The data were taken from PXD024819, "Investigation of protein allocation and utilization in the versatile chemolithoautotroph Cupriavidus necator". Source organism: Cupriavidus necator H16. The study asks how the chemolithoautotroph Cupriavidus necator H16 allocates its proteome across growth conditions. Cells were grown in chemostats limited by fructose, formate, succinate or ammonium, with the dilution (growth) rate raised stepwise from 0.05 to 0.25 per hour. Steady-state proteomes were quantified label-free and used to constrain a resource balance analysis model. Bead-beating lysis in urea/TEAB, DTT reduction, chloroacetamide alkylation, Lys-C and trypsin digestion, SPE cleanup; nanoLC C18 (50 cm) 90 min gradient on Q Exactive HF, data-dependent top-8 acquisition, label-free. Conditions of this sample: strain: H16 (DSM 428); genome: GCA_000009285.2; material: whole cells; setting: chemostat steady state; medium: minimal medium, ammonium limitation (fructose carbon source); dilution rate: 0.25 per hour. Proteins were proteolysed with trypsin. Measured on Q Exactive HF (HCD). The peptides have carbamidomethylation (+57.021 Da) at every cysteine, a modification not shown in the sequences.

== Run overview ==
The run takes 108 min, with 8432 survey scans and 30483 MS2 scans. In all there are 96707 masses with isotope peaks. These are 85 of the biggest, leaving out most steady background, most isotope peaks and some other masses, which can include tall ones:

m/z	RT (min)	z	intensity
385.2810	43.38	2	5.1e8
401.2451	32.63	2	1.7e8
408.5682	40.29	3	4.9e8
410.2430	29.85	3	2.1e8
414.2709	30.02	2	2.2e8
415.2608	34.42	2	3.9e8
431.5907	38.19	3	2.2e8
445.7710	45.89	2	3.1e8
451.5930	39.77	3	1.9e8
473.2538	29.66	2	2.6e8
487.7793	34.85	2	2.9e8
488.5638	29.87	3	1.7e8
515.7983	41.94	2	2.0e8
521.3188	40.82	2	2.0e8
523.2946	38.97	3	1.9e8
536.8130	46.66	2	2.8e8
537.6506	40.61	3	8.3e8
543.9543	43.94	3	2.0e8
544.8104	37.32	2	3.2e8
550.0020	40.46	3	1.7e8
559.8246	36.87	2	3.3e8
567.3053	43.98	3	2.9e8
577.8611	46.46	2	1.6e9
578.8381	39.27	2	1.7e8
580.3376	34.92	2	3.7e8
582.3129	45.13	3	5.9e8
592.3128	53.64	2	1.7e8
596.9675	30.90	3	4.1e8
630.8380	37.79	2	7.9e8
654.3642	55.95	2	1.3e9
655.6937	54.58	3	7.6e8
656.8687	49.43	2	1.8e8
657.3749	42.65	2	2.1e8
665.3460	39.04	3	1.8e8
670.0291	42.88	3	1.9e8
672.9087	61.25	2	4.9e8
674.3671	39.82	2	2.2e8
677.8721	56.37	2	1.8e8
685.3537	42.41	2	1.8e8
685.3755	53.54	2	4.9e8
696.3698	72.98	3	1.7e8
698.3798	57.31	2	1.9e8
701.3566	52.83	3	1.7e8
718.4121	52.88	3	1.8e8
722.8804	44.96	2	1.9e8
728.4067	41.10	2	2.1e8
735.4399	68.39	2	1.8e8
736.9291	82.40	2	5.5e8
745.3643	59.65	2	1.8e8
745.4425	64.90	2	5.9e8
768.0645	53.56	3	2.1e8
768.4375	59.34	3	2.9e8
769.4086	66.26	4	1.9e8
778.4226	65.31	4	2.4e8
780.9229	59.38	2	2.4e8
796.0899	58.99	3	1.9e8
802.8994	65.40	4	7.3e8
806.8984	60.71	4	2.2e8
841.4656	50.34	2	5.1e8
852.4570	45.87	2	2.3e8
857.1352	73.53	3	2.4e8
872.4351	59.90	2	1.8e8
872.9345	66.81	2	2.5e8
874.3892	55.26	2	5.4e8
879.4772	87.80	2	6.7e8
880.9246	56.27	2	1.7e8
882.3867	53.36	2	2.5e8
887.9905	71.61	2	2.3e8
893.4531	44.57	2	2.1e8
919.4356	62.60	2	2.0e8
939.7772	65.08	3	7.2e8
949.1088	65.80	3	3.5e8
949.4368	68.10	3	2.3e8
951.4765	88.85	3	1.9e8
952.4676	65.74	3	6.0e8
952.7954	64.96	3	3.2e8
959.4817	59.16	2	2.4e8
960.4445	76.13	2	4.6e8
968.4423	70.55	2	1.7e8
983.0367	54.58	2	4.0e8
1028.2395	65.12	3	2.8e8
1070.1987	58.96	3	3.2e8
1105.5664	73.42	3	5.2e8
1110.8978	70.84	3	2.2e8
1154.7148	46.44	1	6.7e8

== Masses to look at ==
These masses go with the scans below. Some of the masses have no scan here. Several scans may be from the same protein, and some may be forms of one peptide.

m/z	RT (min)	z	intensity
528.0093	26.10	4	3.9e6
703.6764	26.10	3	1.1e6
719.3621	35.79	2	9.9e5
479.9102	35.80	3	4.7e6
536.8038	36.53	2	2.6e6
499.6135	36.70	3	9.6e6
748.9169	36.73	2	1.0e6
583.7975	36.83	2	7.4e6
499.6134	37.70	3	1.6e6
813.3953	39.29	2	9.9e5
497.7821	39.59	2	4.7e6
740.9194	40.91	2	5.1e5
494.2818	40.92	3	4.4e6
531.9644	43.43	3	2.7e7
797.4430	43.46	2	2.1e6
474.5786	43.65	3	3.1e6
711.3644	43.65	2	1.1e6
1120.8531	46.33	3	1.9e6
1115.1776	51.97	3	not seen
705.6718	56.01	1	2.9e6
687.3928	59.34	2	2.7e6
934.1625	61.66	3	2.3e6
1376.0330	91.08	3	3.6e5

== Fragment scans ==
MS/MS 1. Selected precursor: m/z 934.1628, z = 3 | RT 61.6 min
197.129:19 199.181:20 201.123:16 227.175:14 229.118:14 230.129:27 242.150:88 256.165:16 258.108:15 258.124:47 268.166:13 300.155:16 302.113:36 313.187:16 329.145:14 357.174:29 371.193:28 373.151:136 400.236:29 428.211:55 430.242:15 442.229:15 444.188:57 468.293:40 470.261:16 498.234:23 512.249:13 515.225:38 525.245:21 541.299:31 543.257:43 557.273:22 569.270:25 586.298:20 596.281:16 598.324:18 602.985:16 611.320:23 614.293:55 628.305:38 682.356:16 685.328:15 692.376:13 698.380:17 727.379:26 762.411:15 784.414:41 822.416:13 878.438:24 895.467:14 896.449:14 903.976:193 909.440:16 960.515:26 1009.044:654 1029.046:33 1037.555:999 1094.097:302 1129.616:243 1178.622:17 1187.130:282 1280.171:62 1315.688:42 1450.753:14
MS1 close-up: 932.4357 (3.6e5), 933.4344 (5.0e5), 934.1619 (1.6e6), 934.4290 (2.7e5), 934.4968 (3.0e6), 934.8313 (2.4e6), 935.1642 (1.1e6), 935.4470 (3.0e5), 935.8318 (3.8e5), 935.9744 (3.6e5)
Matched peaks:
mz,ion
468.29,y4
698.38,y13²⁺
762.41,y14²⁺ +Q
903.98,y16²⁺ +PW
960.52,y17²⁺ +L
1009.04,y18²⁺ +P
1037.56,y19²⁺ +G
1094.10,y20²⁺ +L
1129.62,y21²⁺ +A
1187.13,y22²⁺ +D
1280.17,y23²⁺ +W
1315.69,y24²⁺ +A
242.15,b3 +AVA
543.26,b5 +WD
614.29,b6 +A
727.38,b7 +L
896.45,y7-NH3
1029.05,y19-NH3²⁺
1178.62,y22-NH3²⁺
525.25,b5-H2O
596.28,b6-H2O
586.30,a6
197.13,int PV
201.12,int VE-CO
229.12,int VE
230.13,int AW-CO
258.12,int AW
268.17,int LGP
300.16,int DAL
302.11,int WD
313.19,int AAGL
357.17,int DALG
373.15,int AWD
444.19,int AWDA
Peptide: AVAWDALGPLPWQAAGLAVECRPPVR [90%]
Protein: Hypothetical membrane spanning protein (H16_A2588, Q0K8K0)

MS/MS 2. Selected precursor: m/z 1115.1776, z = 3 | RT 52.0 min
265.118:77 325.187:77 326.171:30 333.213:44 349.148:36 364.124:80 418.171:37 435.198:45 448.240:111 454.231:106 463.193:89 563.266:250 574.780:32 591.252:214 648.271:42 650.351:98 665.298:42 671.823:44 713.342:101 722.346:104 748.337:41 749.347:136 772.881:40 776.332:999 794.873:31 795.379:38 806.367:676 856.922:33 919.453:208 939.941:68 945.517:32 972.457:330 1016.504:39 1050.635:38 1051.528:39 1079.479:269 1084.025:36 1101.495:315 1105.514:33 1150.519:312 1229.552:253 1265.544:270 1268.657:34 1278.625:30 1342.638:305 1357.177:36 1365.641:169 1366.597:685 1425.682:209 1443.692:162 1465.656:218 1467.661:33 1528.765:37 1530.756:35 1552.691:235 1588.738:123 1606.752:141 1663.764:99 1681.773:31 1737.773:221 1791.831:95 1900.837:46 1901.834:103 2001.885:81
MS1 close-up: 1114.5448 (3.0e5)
Matched peaks:
mz,ion
333.21,y3 +SVK
448.24,y4 +D
563.27,y5 +D
749.35,y6 +W
806.37,y7 +G
919.45,y8 +I
1079.48,y9 +C
1150.52,y10 +A
1265.54,y11 +D
1366.60,y12 +T
1465.66,y13 +V
1552.69,y14 +S
1737.77,y16 +GQ
1900.84,y17 +Y
2001.89,y18 +T
364.12,b3 +[-17.0265]-QDH
463.19,b4 +V
591.25,b5 +Q
648.27,b6 +G
776.33,b7 +Q
972.46,b9 +PV
1101.50,b10 +E
1229.55,b11 +Q
1342.64,b12 +L
671.82,b12²⁺
1443.69,b13 +T
722.35,b13²⁺
1606.75,b14 +Y
1663.76,b15 +G
1791.83,b16 +Q
939.94,b17²⁺ +S
1425.68,b13-H2O
713.34,b13-H2O²⁺
1588.74,b14-H2O
794.87,b14-H2O²⁺
435.20,a4
748.34,a7
265.12,int TY
325.19,int QPV
326.17,int PVE
349.15,int YGQ
454.23,int QPVE
795.38,b14-H2O²⁺+i
1901.83,y17+i
Peptide: [-17.0265]-QDHVQGQPVEQLTYGQSVTDACIGWDDSVK [99%]
Protein: Phospho-2-dehydro-3-deoxyheptonate aldolase (aroG, A0AAE5ZC10)

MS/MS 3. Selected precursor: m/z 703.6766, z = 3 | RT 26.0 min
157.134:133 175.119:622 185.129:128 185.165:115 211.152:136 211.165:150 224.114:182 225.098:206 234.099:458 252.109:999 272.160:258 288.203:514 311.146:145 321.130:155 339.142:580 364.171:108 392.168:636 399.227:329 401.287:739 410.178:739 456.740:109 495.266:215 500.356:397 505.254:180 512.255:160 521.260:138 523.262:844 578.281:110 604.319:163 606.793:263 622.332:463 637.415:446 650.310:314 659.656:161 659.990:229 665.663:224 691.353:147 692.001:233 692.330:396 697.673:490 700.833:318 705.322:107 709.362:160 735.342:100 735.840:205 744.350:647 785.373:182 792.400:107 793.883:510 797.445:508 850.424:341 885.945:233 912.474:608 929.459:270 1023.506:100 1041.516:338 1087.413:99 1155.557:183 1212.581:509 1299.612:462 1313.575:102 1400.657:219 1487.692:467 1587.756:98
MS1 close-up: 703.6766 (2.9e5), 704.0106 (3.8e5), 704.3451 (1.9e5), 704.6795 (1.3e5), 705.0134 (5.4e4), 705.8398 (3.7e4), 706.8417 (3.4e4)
Matched peaks:
mz,ion
175.12,y1 +R
288.20,y2 +L
401.29,y3 +I
500.36,y4 +V
637.42,y5 +H
797.45,y6 +C
399.23,y6²⁺
912.47,y7 +D
456.74,y7²⁺
1041.52,y8 +E
521.26,y8²⁺
1155.56,y9 +N
578.28,y9²⁺
1212.58,y10 +G
606.79,y10²⁺
1299.61,y11 +S
650.31,y11²⁺
1400.66,y12 +T
700.83,y12²⁺
1487.69,y13 +S
744.35,y13²⁺
793.88,y14²⁺ +V
850.42,y15²⁺ +I
885.95,y16²⁺ +A
929.46,y17²⁺ +S
665.66,y18³⁺ +H
252.11,b3 +GGH
339.14,b4 +S
410.18,b5 +A
523.26,b6 +I
622.33,b7 +V
709.36,b8 +S
1023.51,y8-H2O
512.26,y8-H2O²⁺
735.34,y13-H2O²⁺
735.84,y13-NH3²⁺
785.37,y14-NH3²⁺
234.10,b3-H2O
321.13,b4-H2O
392.17,b5-H2O
505.25,b6-H2O
604.32,b7-H2O
691.35,b8-H2O
792.40,b9-H2O
224.11,a3
311.15,a4
495.27,a6
697.67,p-H2O³⁺
157.13,int AI-CO
185.13,int AI
225.10,int HS
272.16,int SAI
Peptide: GGHSAIVSTSGNEDCHVILR [99%]
Protein: Phospho-2-dehydro-3-deoxyheptonate aldolase (aroG, A0AAE5ZC10)

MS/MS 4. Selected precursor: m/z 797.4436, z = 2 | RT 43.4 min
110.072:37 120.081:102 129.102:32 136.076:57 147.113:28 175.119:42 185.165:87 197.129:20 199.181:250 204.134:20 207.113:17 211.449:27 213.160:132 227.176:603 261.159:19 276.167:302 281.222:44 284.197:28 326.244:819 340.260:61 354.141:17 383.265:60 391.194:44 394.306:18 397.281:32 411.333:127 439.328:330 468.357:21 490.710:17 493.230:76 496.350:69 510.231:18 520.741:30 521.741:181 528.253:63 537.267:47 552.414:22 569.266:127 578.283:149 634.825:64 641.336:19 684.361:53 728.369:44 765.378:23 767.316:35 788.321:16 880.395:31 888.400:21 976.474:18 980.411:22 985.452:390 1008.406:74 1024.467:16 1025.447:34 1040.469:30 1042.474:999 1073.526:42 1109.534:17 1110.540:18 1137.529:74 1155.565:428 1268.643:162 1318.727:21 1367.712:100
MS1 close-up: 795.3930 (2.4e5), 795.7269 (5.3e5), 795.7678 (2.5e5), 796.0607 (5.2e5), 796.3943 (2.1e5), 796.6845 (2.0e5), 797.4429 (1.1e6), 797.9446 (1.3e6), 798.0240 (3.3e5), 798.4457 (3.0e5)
Matched peaks:
mz,ion
175.12,y1 +R
276.17,y2 +T
391.19,y3 +D
528.25,y4 +H
641.34,y5 +I
728.37,y6 +S
888.40,y7 +C
985.45,y8 +P
493.23,y8²⁺
1042.47,y9 +G
521.74,y9²⁺
1155.57,y10 +I
578.28,y10²⁺
1268.64,y11 +I
634.83,y11²⁺
1367.71,y12 +V
684.36,y12²⁺
227.18,b2 +LI
326.24,b3 +V
439.33,b4 +I
552.41,b5 +I
1318.73,b12
1024.47,y9-H2O
1025.45,y9-NH3
199.18,a2
411.33,a4
185.17,int IV-CO
213.16,int IV
284.20,int IIG
354.14,int HDT
383.27,int VIIG
110.07,imm H
Peptide: LIVIIGPCSIHDTR [99%]
Protein: Phospho-2-dehydro-3-deoxyheptonate aldolase (aroG, A0AAE5ZC10)

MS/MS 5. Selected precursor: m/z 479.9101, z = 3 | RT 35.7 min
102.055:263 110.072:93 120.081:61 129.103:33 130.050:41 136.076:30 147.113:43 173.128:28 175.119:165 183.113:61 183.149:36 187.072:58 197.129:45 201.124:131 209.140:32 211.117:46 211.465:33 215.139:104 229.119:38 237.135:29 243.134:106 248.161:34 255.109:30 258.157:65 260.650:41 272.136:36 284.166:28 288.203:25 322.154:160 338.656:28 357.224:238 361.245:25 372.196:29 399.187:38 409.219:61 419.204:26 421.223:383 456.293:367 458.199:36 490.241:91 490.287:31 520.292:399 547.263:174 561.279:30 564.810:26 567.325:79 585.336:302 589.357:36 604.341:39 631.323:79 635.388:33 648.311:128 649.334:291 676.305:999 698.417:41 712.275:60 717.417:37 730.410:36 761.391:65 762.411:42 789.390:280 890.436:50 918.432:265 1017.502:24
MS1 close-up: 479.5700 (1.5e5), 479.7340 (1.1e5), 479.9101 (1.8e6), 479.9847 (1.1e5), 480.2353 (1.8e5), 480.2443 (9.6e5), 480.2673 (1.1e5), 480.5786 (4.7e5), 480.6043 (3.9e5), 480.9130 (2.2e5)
Matched peaks:
mz,ion
175.12,y1 +R
322.15,y2 +M[+15.9949]
421.22,y3 +V
211.12,y3²⁺
520.29,y4 +V
260.65,y4²⁺
649.33,y5 +E
762.41,y6 +L
272.14,b2 +DR
419.20,b3 +F
490.24,b4 +A
547.26,b5 +G
676.31,b6 +E
338.66,b6²⁺
789.39,b7 +L
918.43,b8 +E
1017.50,b9 +V
258.16,y2-CH4SO
357.22,y3-CH4SO
456.29,y4-CH4SO
585.34,y5-CH4SO
631.32,y5-H2O
698.42,y6-CH4SO
255.11,b2-NH3
648.31,a6
761.39,a7
890.44,a8
187.07,int GE
201.12,int EV-CO
215.14,int EL-CO
229.12,int EV
243.13,int EL
102.06,imm E
120.08,imm F
Peptide: DRFAGELEVVM[+15.9949]R [99%]
Protein: Phospho-2-dehydro-3-deoxyheptonate aldolase (aroG, A0AAE5ZC10)

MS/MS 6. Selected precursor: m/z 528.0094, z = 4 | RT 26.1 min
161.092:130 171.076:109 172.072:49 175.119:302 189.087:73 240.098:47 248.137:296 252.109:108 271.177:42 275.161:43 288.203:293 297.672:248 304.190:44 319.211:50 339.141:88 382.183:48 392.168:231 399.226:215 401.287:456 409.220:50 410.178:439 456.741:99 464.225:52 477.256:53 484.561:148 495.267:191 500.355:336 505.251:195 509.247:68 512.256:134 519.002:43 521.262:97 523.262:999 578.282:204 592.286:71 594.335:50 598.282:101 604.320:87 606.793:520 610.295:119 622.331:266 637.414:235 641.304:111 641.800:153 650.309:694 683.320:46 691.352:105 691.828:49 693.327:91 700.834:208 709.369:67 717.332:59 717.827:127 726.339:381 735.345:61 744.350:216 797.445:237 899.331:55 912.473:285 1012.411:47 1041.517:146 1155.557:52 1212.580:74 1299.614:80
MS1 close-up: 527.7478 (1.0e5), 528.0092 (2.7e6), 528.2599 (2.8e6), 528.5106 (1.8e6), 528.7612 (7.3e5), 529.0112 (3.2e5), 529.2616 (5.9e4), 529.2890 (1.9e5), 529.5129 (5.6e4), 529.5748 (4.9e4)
Same neutral mass as scan 3, at another charge and at about the same time. The peaks in common include scan 3's y9, y9²⁺, y10, y10²⁺, y11, y11²⁺, y12²⁺ and y13²⁺.
Matched peaks:
mz,ion
175.12,y1 +R
288.20,y2 +L
401.29,y3 +I
500.36,y4 +V
637.41,y5 +H
319.21,y5²⁺
797.45,y6 +C
399.23,y6²⁺
912.47,y7 +D
456.74,y7²⁺
1041.52,y8 +E
521.26,y8²⁺
1155.56,y9 +N
578.28,y9²⁺
1212.58,y10 +G
606.79,y10²⁺
1299.61,y11 +S
650.31,y11²⁺
700.83,y12²⁺ +T
744.35,y13²⁺ +S
252.11,b3 +GGH
339.14,b4 +S
410.18,b5 +A
523.26,b6 +I
622.33,b7 +V
709.37,b8 +S
271.18,y2-NH3
512.26,y8-H2O²⁺
598.28,y10-NH3²⁺
641.30,y11-H2O²⁺
641.80,y11-NH3²⁺
691.83,y12-H2O²⁺
735.35,y13-H2O²⁺
392.17,b5-H2O
505.25,b6-H2O
604.32,b7-H2O
691.35,b8-H2O
382.18,a5
495.27,a6
594.34,a7
161.09,int ST-CO
171.08,int ST-H2O
172.07,int GN
189.09,int ST
409.22,int HSAI
Peptide: GGHSAIVSTSGNEDCHVILR [99%]
Protein: Phospho-2-dehydro-3-deoxyheptonate aldolase (aroG, A0AAE5ZC10)

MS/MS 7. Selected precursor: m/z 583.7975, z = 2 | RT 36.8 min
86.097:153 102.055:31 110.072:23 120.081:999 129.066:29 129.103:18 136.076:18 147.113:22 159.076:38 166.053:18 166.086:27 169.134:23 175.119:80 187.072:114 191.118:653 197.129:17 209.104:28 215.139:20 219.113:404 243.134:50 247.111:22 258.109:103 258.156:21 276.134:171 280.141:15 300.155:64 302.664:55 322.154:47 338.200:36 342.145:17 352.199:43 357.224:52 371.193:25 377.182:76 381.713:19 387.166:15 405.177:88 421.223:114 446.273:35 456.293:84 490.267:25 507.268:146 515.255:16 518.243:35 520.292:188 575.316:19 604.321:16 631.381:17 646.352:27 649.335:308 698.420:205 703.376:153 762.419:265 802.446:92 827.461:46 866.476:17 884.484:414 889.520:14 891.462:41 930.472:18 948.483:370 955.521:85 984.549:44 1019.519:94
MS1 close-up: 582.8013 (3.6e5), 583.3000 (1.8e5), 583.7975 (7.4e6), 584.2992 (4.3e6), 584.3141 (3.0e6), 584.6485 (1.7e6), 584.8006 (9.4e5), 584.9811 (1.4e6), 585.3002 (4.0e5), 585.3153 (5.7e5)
Compared with scan 5, the neutral mass is about 271.13 Da lighter. Recurring here: that scan's y1, y2, y3, y4, y5 and y6. Moved by the same mass: that scan's b4 to 219.11 (b2 here), b5 to 276.13 (b3 here), b6 to 405.18 (b4 here).
Matched peaks:
mz,ion
175.12,y1 +R
322.15,y2 +M[+15.9949]
421.22,y3 +V
520.29,y4 +V
649.34,y5 +E
762.42,y6 +L
381.71,y6²⁺
891.46,y7 +E
948.48,y8 +G
1019.52,y9 +A
219.11,b2 +FA
276.13,b3 +G
405.18,b4 +E
258.16,y2-CH4SO
357.22,y3-CH4SO
456.29,y4-CH4SO
698.42,y6-CH4SO
827.46,y7-CH4SO
884.48,y8-CH4SO
930.47,y8-H2O
955.52,y9-CH4SO
387.17,b4-H2O
191.12,a2
377.18,a4
129.07,int AG
159.08,int GE-CO
187.07,int GE
215.14,int EL-CO
243.13,int EL
247.11,int VM[+15.9949]
258.11,int AGE
300.16,int GEL
371.19,int AGEL
86.10,imm L/I
102.06,imm E
120.08,imm F
Peptide: FAGELEVVM[+15.9949]R [99%]
Protein: Phospho-2-dehydro-3-deoxyheptonate aldolase (aroG, A0AAE5ZC10)
Probably co-isolated: AHALNPVVM[+15.9949]VGAEGLTR [z=3] - b2 209.10, b3 280.14, y4 446.27, b5 507.27, y5 575.32, b6 604.32, y6 646.35, y7 703.38, y8 802.45

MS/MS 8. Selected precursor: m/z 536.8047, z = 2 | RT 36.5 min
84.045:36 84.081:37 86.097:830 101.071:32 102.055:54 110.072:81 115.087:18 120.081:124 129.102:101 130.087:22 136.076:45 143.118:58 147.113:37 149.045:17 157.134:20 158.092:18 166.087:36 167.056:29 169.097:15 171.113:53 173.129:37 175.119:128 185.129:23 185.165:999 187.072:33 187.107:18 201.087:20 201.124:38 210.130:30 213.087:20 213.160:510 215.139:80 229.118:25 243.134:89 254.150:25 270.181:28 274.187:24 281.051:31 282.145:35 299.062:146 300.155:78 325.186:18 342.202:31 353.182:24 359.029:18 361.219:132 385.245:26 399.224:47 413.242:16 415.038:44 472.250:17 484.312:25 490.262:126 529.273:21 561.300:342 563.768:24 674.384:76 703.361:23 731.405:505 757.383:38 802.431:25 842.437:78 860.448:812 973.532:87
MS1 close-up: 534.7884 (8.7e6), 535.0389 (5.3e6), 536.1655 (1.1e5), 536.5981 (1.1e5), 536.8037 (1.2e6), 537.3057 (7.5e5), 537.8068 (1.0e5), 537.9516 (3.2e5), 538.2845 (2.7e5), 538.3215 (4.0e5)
Matched peaks:
mz,ion
175.12,y1 +R
274.19,y2 +V
361.22,y3 +S
490.26,y4 +E
561.30,y5 +A
674.38,y6 +L
731.41,y7 +G
860.45,y8 +E
973.53,y9 +L
213.16,b2 +VL
342.20,b3 +E
399.22,b4 +G
158.09,y1-NH3
472.25,y4-H2O
842.44,y8-H2O
185.17,a2
143.12,int GL-CO
157.13,int LA-CO
169.10,int SV-H2O
171.11,int GL
185.13,int LA
187.07,int EG
187.11,int SV
201.09,int AE
215.14,int LE-CO
243.13,int LE
282.15,int LEG-H2O
300.16,int LEG
413.24,int LEGL
84.05,imm E-H2O
86.10,imm L/I
102.06,imm E
Peptide: VLEGLAESVR [99%]
Protein: Phospho-2-dehydro-3-deoxyheptonate aldolase (aroG, A0AAE5ZC10)

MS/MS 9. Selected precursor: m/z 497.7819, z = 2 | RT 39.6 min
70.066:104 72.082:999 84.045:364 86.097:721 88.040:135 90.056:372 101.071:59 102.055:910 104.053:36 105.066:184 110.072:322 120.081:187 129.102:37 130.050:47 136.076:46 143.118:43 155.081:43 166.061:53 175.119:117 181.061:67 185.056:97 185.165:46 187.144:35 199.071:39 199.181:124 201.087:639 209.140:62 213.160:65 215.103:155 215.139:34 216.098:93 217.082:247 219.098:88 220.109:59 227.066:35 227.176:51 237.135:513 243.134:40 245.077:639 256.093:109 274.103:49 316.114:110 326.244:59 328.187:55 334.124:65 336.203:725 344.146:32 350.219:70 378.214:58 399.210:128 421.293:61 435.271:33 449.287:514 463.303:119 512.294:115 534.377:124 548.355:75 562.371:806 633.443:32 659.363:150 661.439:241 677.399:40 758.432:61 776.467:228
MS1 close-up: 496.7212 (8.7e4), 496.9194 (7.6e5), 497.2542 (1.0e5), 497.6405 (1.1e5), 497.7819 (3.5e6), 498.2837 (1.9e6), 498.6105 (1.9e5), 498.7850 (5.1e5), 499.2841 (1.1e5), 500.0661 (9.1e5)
Matched peaks:
mz,ion
90.06,y1 +A
219.10,y2 +E
334.12,y3 +D
659.36,y6 +ILV
758.43,y7 +V
237.14,b2 +VH
336.20,b3 +V
449.29,b4 +I
562.37,b5 +L
661.44,b6 +V
776.47,b7 +D
201.09,y2-H2O
316.11,y3-H2O
209.14,a2
421.29,a4
534.38,a5
633.44,a6
185.17,int VI-CO
199.18,int IL-CO
213.16,int VI
215.10,int VD
217.08,int DE-CO
227.07,int DE-H2O
227.18,int IL
245.08,int DE
326.24,int VIL
328.19,int LVD
344.15,int VDE
350.22,int HVI
463.30,int HVIL
72.08,imm V
84.05,imm E-H2O
86.10,imm L/I
88.04,imm D
102.06,imm E
110.07,imm H
Peptide: VHVILVDEA [99%]
Protein: Hypothetical membrane spanning protein (H16_A2588, Q0K8K0)

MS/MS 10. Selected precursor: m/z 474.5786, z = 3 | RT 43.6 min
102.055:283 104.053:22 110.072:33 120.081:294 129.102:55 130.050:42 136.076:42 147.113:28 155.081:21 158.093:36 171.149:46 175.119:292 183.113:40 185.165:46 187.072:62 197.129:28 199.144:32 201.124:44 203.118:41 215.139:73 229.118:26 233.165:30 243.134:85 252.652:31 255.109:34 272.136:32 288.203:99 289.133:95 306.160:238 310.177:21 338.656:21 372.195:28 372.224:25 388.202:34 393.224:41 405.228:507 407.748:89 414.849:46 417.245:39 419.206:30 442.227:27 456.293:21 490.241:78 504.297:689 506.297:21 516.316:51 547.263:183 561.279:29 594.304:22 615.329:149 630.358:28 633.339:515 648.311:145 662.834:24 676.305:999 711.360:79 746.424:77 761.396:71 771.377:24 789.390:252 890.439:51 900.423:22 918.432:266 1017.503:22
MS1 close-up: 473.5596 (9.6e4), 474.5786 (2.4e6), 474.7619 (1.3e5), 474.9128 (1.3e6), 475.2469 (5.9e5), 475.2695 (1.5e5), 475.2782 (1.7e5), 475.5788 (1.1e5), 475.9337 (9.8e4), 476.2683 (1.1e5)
Compared with scan 5, the neutral mass is about 15.99 Da lighter. Recurring here: scan 5's b4, b5, b6, b6²⁺, b7, b8, b9 and y1. Moved by the same mass, divided by the ion's charge: that scan's y2 to 306.16, y3 to 405.23, y3²⁺ to 203.12, y4 to 504.30, y4²⁺ to 252.65.
Matched peaks:
mz,ion
175.12,y1 +R
306.16,y2 +M
405.23,y3 +V
203.12,y3²⁺
504.30,y4 +V
252.65,y4²⁺
633.34,y5 +E
746.42,y6 +L
272.14,b2 +DR
419.21,b3 +F
490.24,b4 +A
547.26,b5 +G
676.31,b6 +E
338.66,b6²⁺
789.39,b7 +L
918.43,b8 +E
1017.50,b9 +V
158.09,y1-NH3
289.13,y2-NH3
388.20,y3-NH3
615.33,y5-H2O
255.11,b2-NH3
771.38,b7-H2O
900.42,b8-H2O
648.31,a6
761.40,a7
890.44,a8
711.36,p²⁺
171.15,int VV-CO
187.07,int GE
199.14,int VV
201.12,int EV-CO
215.14,int EL-CO
229.12,int EV
243.13,int EL
102.06,imm E
104.05,imm M
120.08,imm F
Peptide: DRFAGELEVVMR [99%]
Protein: Phospho-2-dehydro-3-deoxyheptonate aldolase (aroG, A0AAE5ZC10)

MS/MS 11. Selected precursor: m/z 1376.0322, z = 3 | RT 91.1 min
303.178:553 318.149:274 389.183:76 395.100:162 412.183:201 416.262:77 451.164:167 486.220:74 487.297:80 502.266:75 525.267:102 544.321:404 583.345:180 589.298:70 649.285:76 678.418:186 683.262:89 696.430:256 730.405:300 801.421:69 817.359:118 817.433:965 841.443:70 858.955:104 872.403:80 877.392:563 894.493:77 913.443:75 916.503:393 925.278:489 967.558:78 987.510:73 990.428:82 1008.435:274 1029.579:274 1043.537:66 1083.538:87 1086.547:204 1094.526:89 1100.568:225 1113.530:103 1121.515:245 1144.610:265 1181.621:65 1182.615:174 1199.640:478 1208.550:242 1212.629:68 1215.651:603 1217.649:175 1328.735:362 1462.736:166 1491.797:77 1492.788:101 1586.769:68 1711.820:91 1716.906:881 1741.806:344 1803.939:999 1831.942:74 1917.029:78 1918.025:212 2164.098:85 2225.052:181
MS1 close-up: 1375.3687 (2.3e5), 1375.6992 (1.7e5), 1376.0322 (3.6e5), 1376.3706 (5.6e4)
Matched peaks:
mz,ion
303.18,y3 +GAR
416.26,y4 +I
487.30,y5 +A
544.32,y6 +G
730.41,y7 +W
817.43,y8 +S
916.50,y9 +V
1029.58,y10 +L
1144.61,y11 +D
1215.65,y12 +A
1328.74,y13 +I
1491.80,y14 +Y
1716.91,y16 +PQ
858.96,y16²⁺
1803.94,y17 +S
1917.03,y18 +I
1462.74,y27²⁺
583.35,b5
696.43,b6 +I
1043.54,b9 +SEM
1100.57,b10 +G
1199.64,b11 +V
801.42,y15-H2O²⁺
678.42,b6-H2O
894.49,b8-H2O
1083.54,b10-NH3
1181.62,b11-H2O
1182.62,b11-NH3
389.18,int PQY
486.22,int PTGTE
502.27,int PQYI
649.29,int PTGTEY
1492.79,y14+i
1918.03,y18+i
Peptide: ELLLNISEMGVPTGTEYLDMISPQYIADLVSWGAIGAR picked at isotope +3 [99%]
Protein: Phospho-2-dehydro-3-deoxyheptonate aldolase (aroG, A0AAE5ZC10)

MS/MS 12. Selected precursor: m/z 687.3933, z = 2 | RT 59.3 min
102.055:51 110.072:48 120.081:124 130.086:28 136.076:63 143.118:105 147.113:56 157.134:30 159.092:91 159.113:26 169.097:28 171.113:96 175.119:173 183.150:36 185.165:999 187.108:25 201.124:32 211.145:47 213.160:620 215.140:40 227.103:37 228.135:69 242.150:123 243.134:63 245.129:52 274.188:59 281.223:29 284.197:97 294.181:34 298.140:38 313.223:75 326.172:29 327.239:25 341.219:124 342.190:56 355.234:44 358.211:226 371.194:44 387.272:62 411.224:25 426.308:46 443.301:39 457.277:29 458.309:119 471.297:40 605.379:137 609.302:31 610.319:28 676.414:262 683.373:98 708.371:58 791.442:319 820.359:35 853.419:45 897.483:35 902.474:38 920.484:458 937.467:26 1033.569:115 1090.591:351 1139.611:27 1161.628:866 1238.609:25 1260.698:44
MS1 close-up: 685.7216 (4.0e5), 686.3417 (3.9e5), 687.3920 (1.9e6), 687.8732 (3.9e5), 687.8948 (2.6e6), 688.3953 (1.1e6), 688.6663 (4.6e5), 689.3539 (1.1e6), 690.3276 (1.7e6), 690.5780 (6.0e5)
Matched peaks:
mz,ion
175.12,y1 +R
274.19,y2 +V
387.27,y3 +L
458.31,y4 +A
605.38,y5 +F
676.41,y6 +A
791.44,y7 +D
920.48,y8 +E
1033.57,y9 +L
1090.59,y10 +G
1161.63,y11 +A
1260.70,y12 +V
213.16,b2 +IV
284.20,b3 +A
341.22,b4 +G
902.47,y8-H2O
185.17,a2
313.22,a4
143.12,int VA-CO
171.11,int VA
215.14,int LE-CO
228.14,int VAG
242.15,int AGL
243.13,int LE
371.19,int AGLE
102.06,imm E
120.08,imm F
Peptide: IVAGLEDAFALVR [99%]
Protein: Hypothetical membrane spanning protein (H16_A2588, Q0K8K0)

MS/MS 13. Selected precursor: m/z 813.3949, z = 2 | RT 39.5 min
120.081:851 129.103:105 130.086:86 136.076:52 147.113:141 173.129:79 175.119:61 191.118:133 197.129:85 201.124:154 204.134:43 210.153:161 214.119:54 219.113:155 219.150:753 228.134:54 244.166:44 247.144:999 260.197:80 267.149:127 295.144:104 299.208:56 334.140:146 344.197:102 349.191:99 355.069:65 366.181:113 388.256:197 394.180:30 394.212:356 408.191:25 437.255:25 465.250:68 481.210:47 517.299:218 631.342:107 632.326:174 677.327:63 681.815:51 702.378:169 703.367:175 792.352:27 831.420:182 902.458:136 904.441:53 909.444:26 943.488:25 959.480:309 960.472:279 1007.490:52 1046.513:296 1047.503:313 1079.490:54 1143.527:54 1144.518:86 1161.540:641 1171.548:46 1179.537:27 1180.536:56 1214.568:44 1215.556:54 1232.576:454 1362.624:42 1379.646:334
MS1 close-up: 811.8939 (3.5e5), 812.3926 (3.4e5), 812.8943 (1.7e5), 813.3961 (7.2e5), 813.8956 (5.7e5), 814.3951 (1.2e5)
Matched peaks: none
Peptide: none found

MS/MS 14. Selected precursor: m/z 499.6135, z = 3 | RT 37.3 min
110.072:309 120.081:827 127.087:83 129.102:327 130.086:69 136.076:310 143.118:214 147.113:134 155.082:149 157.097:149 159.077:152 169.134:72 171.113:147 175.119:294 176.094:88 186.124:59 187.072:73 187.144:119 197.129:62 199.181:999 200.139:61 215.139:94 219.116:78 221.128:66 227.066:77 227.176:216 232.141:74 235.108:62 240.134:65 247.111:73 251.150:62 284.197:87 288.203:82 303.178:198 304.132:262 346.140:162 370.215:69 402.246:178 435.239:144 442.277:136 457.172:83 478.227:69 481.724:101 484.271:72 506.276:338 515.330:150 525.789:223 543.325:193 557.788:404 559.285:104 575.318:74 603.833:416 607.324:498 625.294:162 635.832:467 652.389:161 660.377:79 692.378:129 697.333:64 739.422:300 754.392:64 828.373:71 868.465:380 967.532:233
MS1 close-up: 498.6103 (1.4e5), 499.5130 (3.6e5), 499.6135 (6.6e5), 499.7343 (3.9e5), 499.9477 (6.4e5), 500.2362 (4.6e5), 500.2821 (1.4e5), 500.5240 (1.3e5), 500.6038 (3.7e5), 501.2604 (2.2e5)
Matched peaks:
mz,ion
175.12,y1 +R
232.14,y2 +G
303.18,y3 +A
402.25,y4 +V
515.33,y5 +L
652.39,y6 +H
739.42,y7 +S
370.22,y7²⁺
868.47,y8 +E
967.53,y9 +V
484.27,y9²⁺
557.79,y10²⁺ +M[+15.9949]
607.32,y11²⁺ +V
635.83,y12²⁺ +G
692.38,y13²⁺ +I
227.18,b2 +II
284.20,b3 +G
525.79,y10-CH4SO²⁺
603.83,y12-CH4SO²⁺
660.38,y13-CH4SO²⁺
199.18,a2
129.10,int GV-CO
143.12,int IG-CO
157.10,int GV
171.11,int IG
219.12,int VM[+15.9949]-CO
247.11,int VM[+15.9949]
251.15,int HL
304.13,int GVM[+15.9949]
110.07,imm H
Peptide: IIGVM[+15.9949]VESHLVAGR [99%]
Protein: Phospho-2-dehydro-3-deoxyheptonate aldolase (aroG, A0AAE5ZC10)

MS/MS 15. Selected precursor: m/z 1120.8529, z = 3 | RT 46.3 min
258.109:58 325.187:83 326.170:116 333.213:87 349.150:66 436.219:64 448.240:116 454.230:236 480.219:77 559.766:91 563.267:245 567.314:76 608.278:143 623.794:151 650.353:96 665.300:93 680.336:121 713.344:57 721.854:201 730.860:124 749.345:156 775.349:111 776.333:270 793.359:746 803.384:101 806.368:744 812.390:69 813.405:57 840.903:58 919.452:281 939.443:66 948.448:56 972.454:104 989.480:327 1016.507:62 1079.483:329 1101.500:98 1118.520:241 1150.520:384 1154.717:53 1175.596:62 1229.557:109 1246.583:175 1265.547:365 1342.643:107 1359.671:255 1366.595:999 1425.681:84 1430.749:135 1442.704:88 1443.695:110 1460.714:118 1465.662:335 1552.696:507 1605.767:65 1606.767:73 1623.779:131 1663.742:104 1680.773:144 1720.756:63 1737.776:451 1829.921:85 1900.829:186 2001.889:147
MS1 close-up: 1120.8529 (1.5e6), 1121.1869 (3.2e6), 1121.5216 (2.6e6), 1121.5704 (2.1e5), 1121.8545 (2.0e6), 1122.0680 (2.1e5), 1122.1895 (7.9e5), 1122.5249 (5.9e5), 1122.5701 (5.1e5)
Against scan 2, the neutral mass is about 17.03 Da heavier. The peaks in common include that scan's y10, y11, y12, y13, y14, y16, y17 and y18. Moved by the same mass: scan 2's b4 to 480.22, b5 to 608.28, b6 to 665.30, b7 to 793.36, b9 to 989.48.
Matched peaks:
mz,ion
333.21,y3 +SVK
448.24,y4 +D
563.27,y5 +D
749.35,y6 +W
806.37,y7 +G
919.45,y8 +I
1079.48,y9 +C
1150.52,y10 +A
1265.55,y11 +D
1366.60,y12 +T
1465.66,y13 +V
1552.70,y14 +S
1737.78,y16 +GQ
1900.83,y17 +Y
2001.89,y18 +T
480.22,b4
608.28,b5 +Q
665.30,b6 +G
793.36,b7 +Q
989.48,b9 +PV
1118.52,b10 +E
559.77,b10²⁺
1246.58,b11 +Q
623.79,b11²⁺
1359.67,b12 +L
680.34,b12²⁺
1460.71,b13 +T
730.86,b13²⁺
1623.78,b14 +Y
812.39,b14²⁺
840.90,b15²⁺ +G
948.45,b17²⁺ +QS
1720.76,y16-NH3
775.35,b7-H2O
776.33,b7-NH3
972.45,b9-NH3
1101.50,b10-NH3
1229.56,b11-NH3
1342.64,b12-NH3
1442.70,b13-H2O
1443.70,b13-NH3
721.85,b13-H2O²⁺
1605.77,b14-H2O
803.38,b14-H2O²⁺
939.44,b17-H2O²⁺
1680.77,p²⁺
258.11,int EQ
325.19,int QPV
326.17,int PVE
349.15,int YGQ
454.23,int QPVE
567.31,int PVEQL
1606.77,b14-H2O+i
Peptide: QDHVQGQPVEQLTYGQSVTDACIGWDDSVK [99%]
Protein: Phospho-2-dehydro-3-deoxyheptonate aldolase (aroG, A0AAE5ZC10)

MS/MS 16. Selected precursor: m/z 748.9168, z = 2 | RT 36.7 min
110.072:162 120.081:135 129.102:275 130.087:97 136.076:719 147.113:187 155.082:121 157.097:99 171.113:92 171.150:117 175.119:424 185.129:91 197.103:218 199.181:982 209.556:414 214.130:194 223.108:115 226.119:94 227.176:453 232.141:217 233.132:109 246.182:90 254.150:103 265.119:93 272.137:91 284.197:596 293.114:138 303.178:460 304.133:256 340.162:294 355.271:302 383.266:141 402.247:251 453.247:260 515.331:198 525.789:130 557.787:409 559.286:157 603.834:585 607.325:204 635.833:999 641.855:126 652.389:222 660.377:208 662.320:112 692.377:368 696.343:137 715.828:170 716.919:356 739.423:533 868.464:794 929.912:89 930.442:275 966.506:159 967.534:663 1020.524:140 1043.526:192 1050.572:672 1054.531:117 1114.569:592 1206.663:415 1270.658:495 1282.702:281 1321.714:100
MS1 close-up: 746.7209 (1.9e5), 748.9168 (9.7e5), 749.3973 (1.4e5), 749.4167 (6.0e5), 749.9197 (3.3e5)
Same neutral mass as scan 14, at another charge. Recurring here: scan 14's y6, y7, y8, y9, y10²⁺, y11²⁺, y12²⁺ and y13²⁺.
Matched peaks:
mz,ion
175.12,y1 +R
232.14,y2 +G
303.18,y3 +A
402.25,y4 +V
515.33,y5 +L
652.39,y6 +H
739.42,y7 +S
868.46,y8 +E
967.53,y9 +V
1114.57,y10 +M[+15.9949]
557.79,y10²⁺
607.33,y11²⁺ +V
1270.66,y12 +G
635.83,y12²⁺
692.38,y13²⁺ +I
227.18,b2 +II
284.20,b3 +G
383.27,b4 +V
214.13,y2-H2O
1050.57,y10-CH4SO
525.79,y10-CH4SO²⁺
1206.66,y12-CH4SO
603.83,y12-CH4SO²⁺
660.38,y13-CH4SO²⁺
199.18,a2
355.27,a4
716.92,p-CH4SO²⁺
129.10,int GV-CO
157.10,int GV
171.11,int IG
304.13,int GVM[+15.9949]
110.07,imm H
Peptide: IIGVM[+15.9949]VESHLVAGR [99%]
Protein: Phospho-2-dehydro-3-deoxyheptonate aldolase (aroG, A0AAE5ZC10)

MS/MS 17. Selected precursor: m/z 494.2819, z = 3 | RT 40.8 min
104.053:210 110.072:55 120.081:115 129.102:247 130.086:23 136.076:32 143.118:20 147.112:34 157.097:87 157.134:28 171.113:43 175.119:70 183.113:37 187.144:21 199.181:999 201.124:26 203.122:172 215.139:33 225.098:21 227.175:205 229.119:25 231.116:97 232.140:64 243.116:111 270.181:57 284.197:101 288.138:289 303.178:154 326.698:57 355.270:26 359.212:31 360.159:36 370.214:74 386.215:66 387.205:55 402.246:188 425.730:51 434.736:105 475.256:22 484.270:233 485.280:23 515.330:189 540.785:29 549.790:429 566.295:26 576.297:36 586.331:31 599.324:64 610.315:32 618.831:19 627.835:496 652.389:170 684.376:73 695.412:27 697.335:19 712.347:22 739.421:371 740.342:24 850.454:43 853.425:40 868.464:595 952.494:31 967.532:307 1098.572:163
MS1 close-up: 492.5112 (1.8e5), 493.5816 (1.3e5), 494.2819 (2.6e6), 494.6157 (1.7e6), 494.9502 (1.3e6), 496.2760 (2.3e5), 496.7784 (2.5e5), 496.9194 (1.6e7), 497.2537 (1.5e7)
Compared with scan 14, this peptide measures about 15.99 Da lighter. Recurring here: that scan's y4, y5, y6, y7, y7²⁺, y8, y9 and y9²⁺. Moved by the same mass, divided by the ion's charge: that scan's y10²⁺ to 549.79, y11²⁺ to 599.32, y12²⁺ to 627.84, y13²⁺ to 684.38.
Matched peaks:
mz,ion
175.12,y1 +R
232.14,y2 +G
303.18,y3 +A
402.25,y4 +V
515.33,y5 +L
652.39,y6 +H
326.70,y6²⁺
739.42,y7 +S
370.21,y7²⁺
868.46,y8 +E
434.74,y8²⁺
967.53,y9 +V
484.27,y9²⁺
1098.57,y10 +M
549.79,y10²⁺
599.32,y11²⁺ +V
627.84,y12²⁺ +G
684.38,y13²⁺ +I
227.18,b2 +II
284.20,b3 +G
850.45,y8-H2O
425.73,y8-H2O²⁺
540.79,y10-H2O²⁺
618.83,y12-H2O²⁺
199.18,a2
129.10,int GV-CO
143.12,int IG-CO
157.10,int GV
171.11,int IG
201.12,int VE-CO
203.12,int VM-CO
225.10,int SH
229.12,int VE
231.12,int VM
270.18,int IGV
288.14,int GVM
360.16,int MVE
387.21,int GVMV
104.05,imm M
110.07,imm H
Peptide: IIGVMVESHLVAGR [99%]
Protein: Phospho-2-dehydro-3-deoxyheptonate aldolase (aroG, A0AAE5ZC10)

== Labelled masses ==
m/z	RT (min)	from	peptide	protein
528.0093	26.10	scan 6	GGHSAIVSTSGNEDCHVILR	aroG
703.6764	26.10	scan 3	GGHSAIVSTSGNEDCHVILR	aroG
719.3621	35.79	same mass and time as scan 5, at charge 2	DRFAGELEVVM[+15.9949]R	aroG
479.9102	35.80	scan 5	DRFAGELEVVM[+15.9949]R	aroG
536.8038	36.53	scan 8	VLEGLAESVR	aroG
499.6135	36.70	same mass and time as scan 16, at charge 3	IIGVM[+15.9949]VESHLVAGR	aroG
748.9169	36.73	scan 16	IIGVM[+15.9949]VESHLVAGR	aroG
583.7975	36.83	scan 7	FAGELEVVM[+15.9949]R	aroG
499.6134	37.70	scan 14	IIGVM[+15.9949]VESHLVAGR	aroG
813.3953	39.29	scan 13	unassigned	-
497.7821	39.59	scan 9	VHVILVDEA	Hypothetical membrane spanning protein (Q0K8K0)
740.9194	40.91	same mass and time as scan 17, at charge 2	IIGVMVESHLVAGR	aroG
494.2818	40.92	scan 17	IIGVMVESHLVAGR	aroG
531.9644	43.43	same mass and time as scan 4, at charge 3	LIVIIGPCSIHDTR	aroG
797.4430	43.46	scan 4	LIVIIGPCSIHDTR	aroG
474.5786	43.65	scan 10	DRFAGELEVVMR	aroG
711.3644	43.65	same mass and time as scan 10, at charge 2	DRFAGELEVVMR	aroG
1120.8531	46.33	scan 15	QDHVQGQPVEQLTYGQSVTDACIGWDDSVK	aroG
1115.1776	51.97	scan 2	[-17.0265]-QDHVQGQPVEQLTYGQSVTDACIGWDDSVK	aroG
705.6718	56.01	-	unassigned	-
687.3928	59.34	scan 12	IVAGLEDAFALVR	Hypothetical membrane spanning protein (Q0K8K0)
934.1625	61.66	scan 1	AVAWDALGPLPWQAAGLAVECRPPVR	Hypothetical membrane spanning protein (Q0K8K0)
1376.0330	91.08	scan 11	ELLLNISEMGVPTGTEYLDMISPQYIADLVSWGAIGAR picked at isotope +3	aroG

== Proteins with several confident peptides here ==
- Scans 1, 9 and 12: 3 peptides of Hypothetical membrane spanning protein (H16_A2588, Q0K8K0). These scans cover residues 92-117, 172-184 and 220-228 of its 228 residues.
- Scans 2, 3, 4, 5, 6, 7, 8, 10, 11, 14, 15, 16 and 17: 8 peptides of Phospho-2-dehydro-3-deoxyheptonate aldolase (aroG, A0AAE5ZC10). These scans cover residues 55-68, 82-93, 129-166, 216-235 and 297-350 of its 360 residues.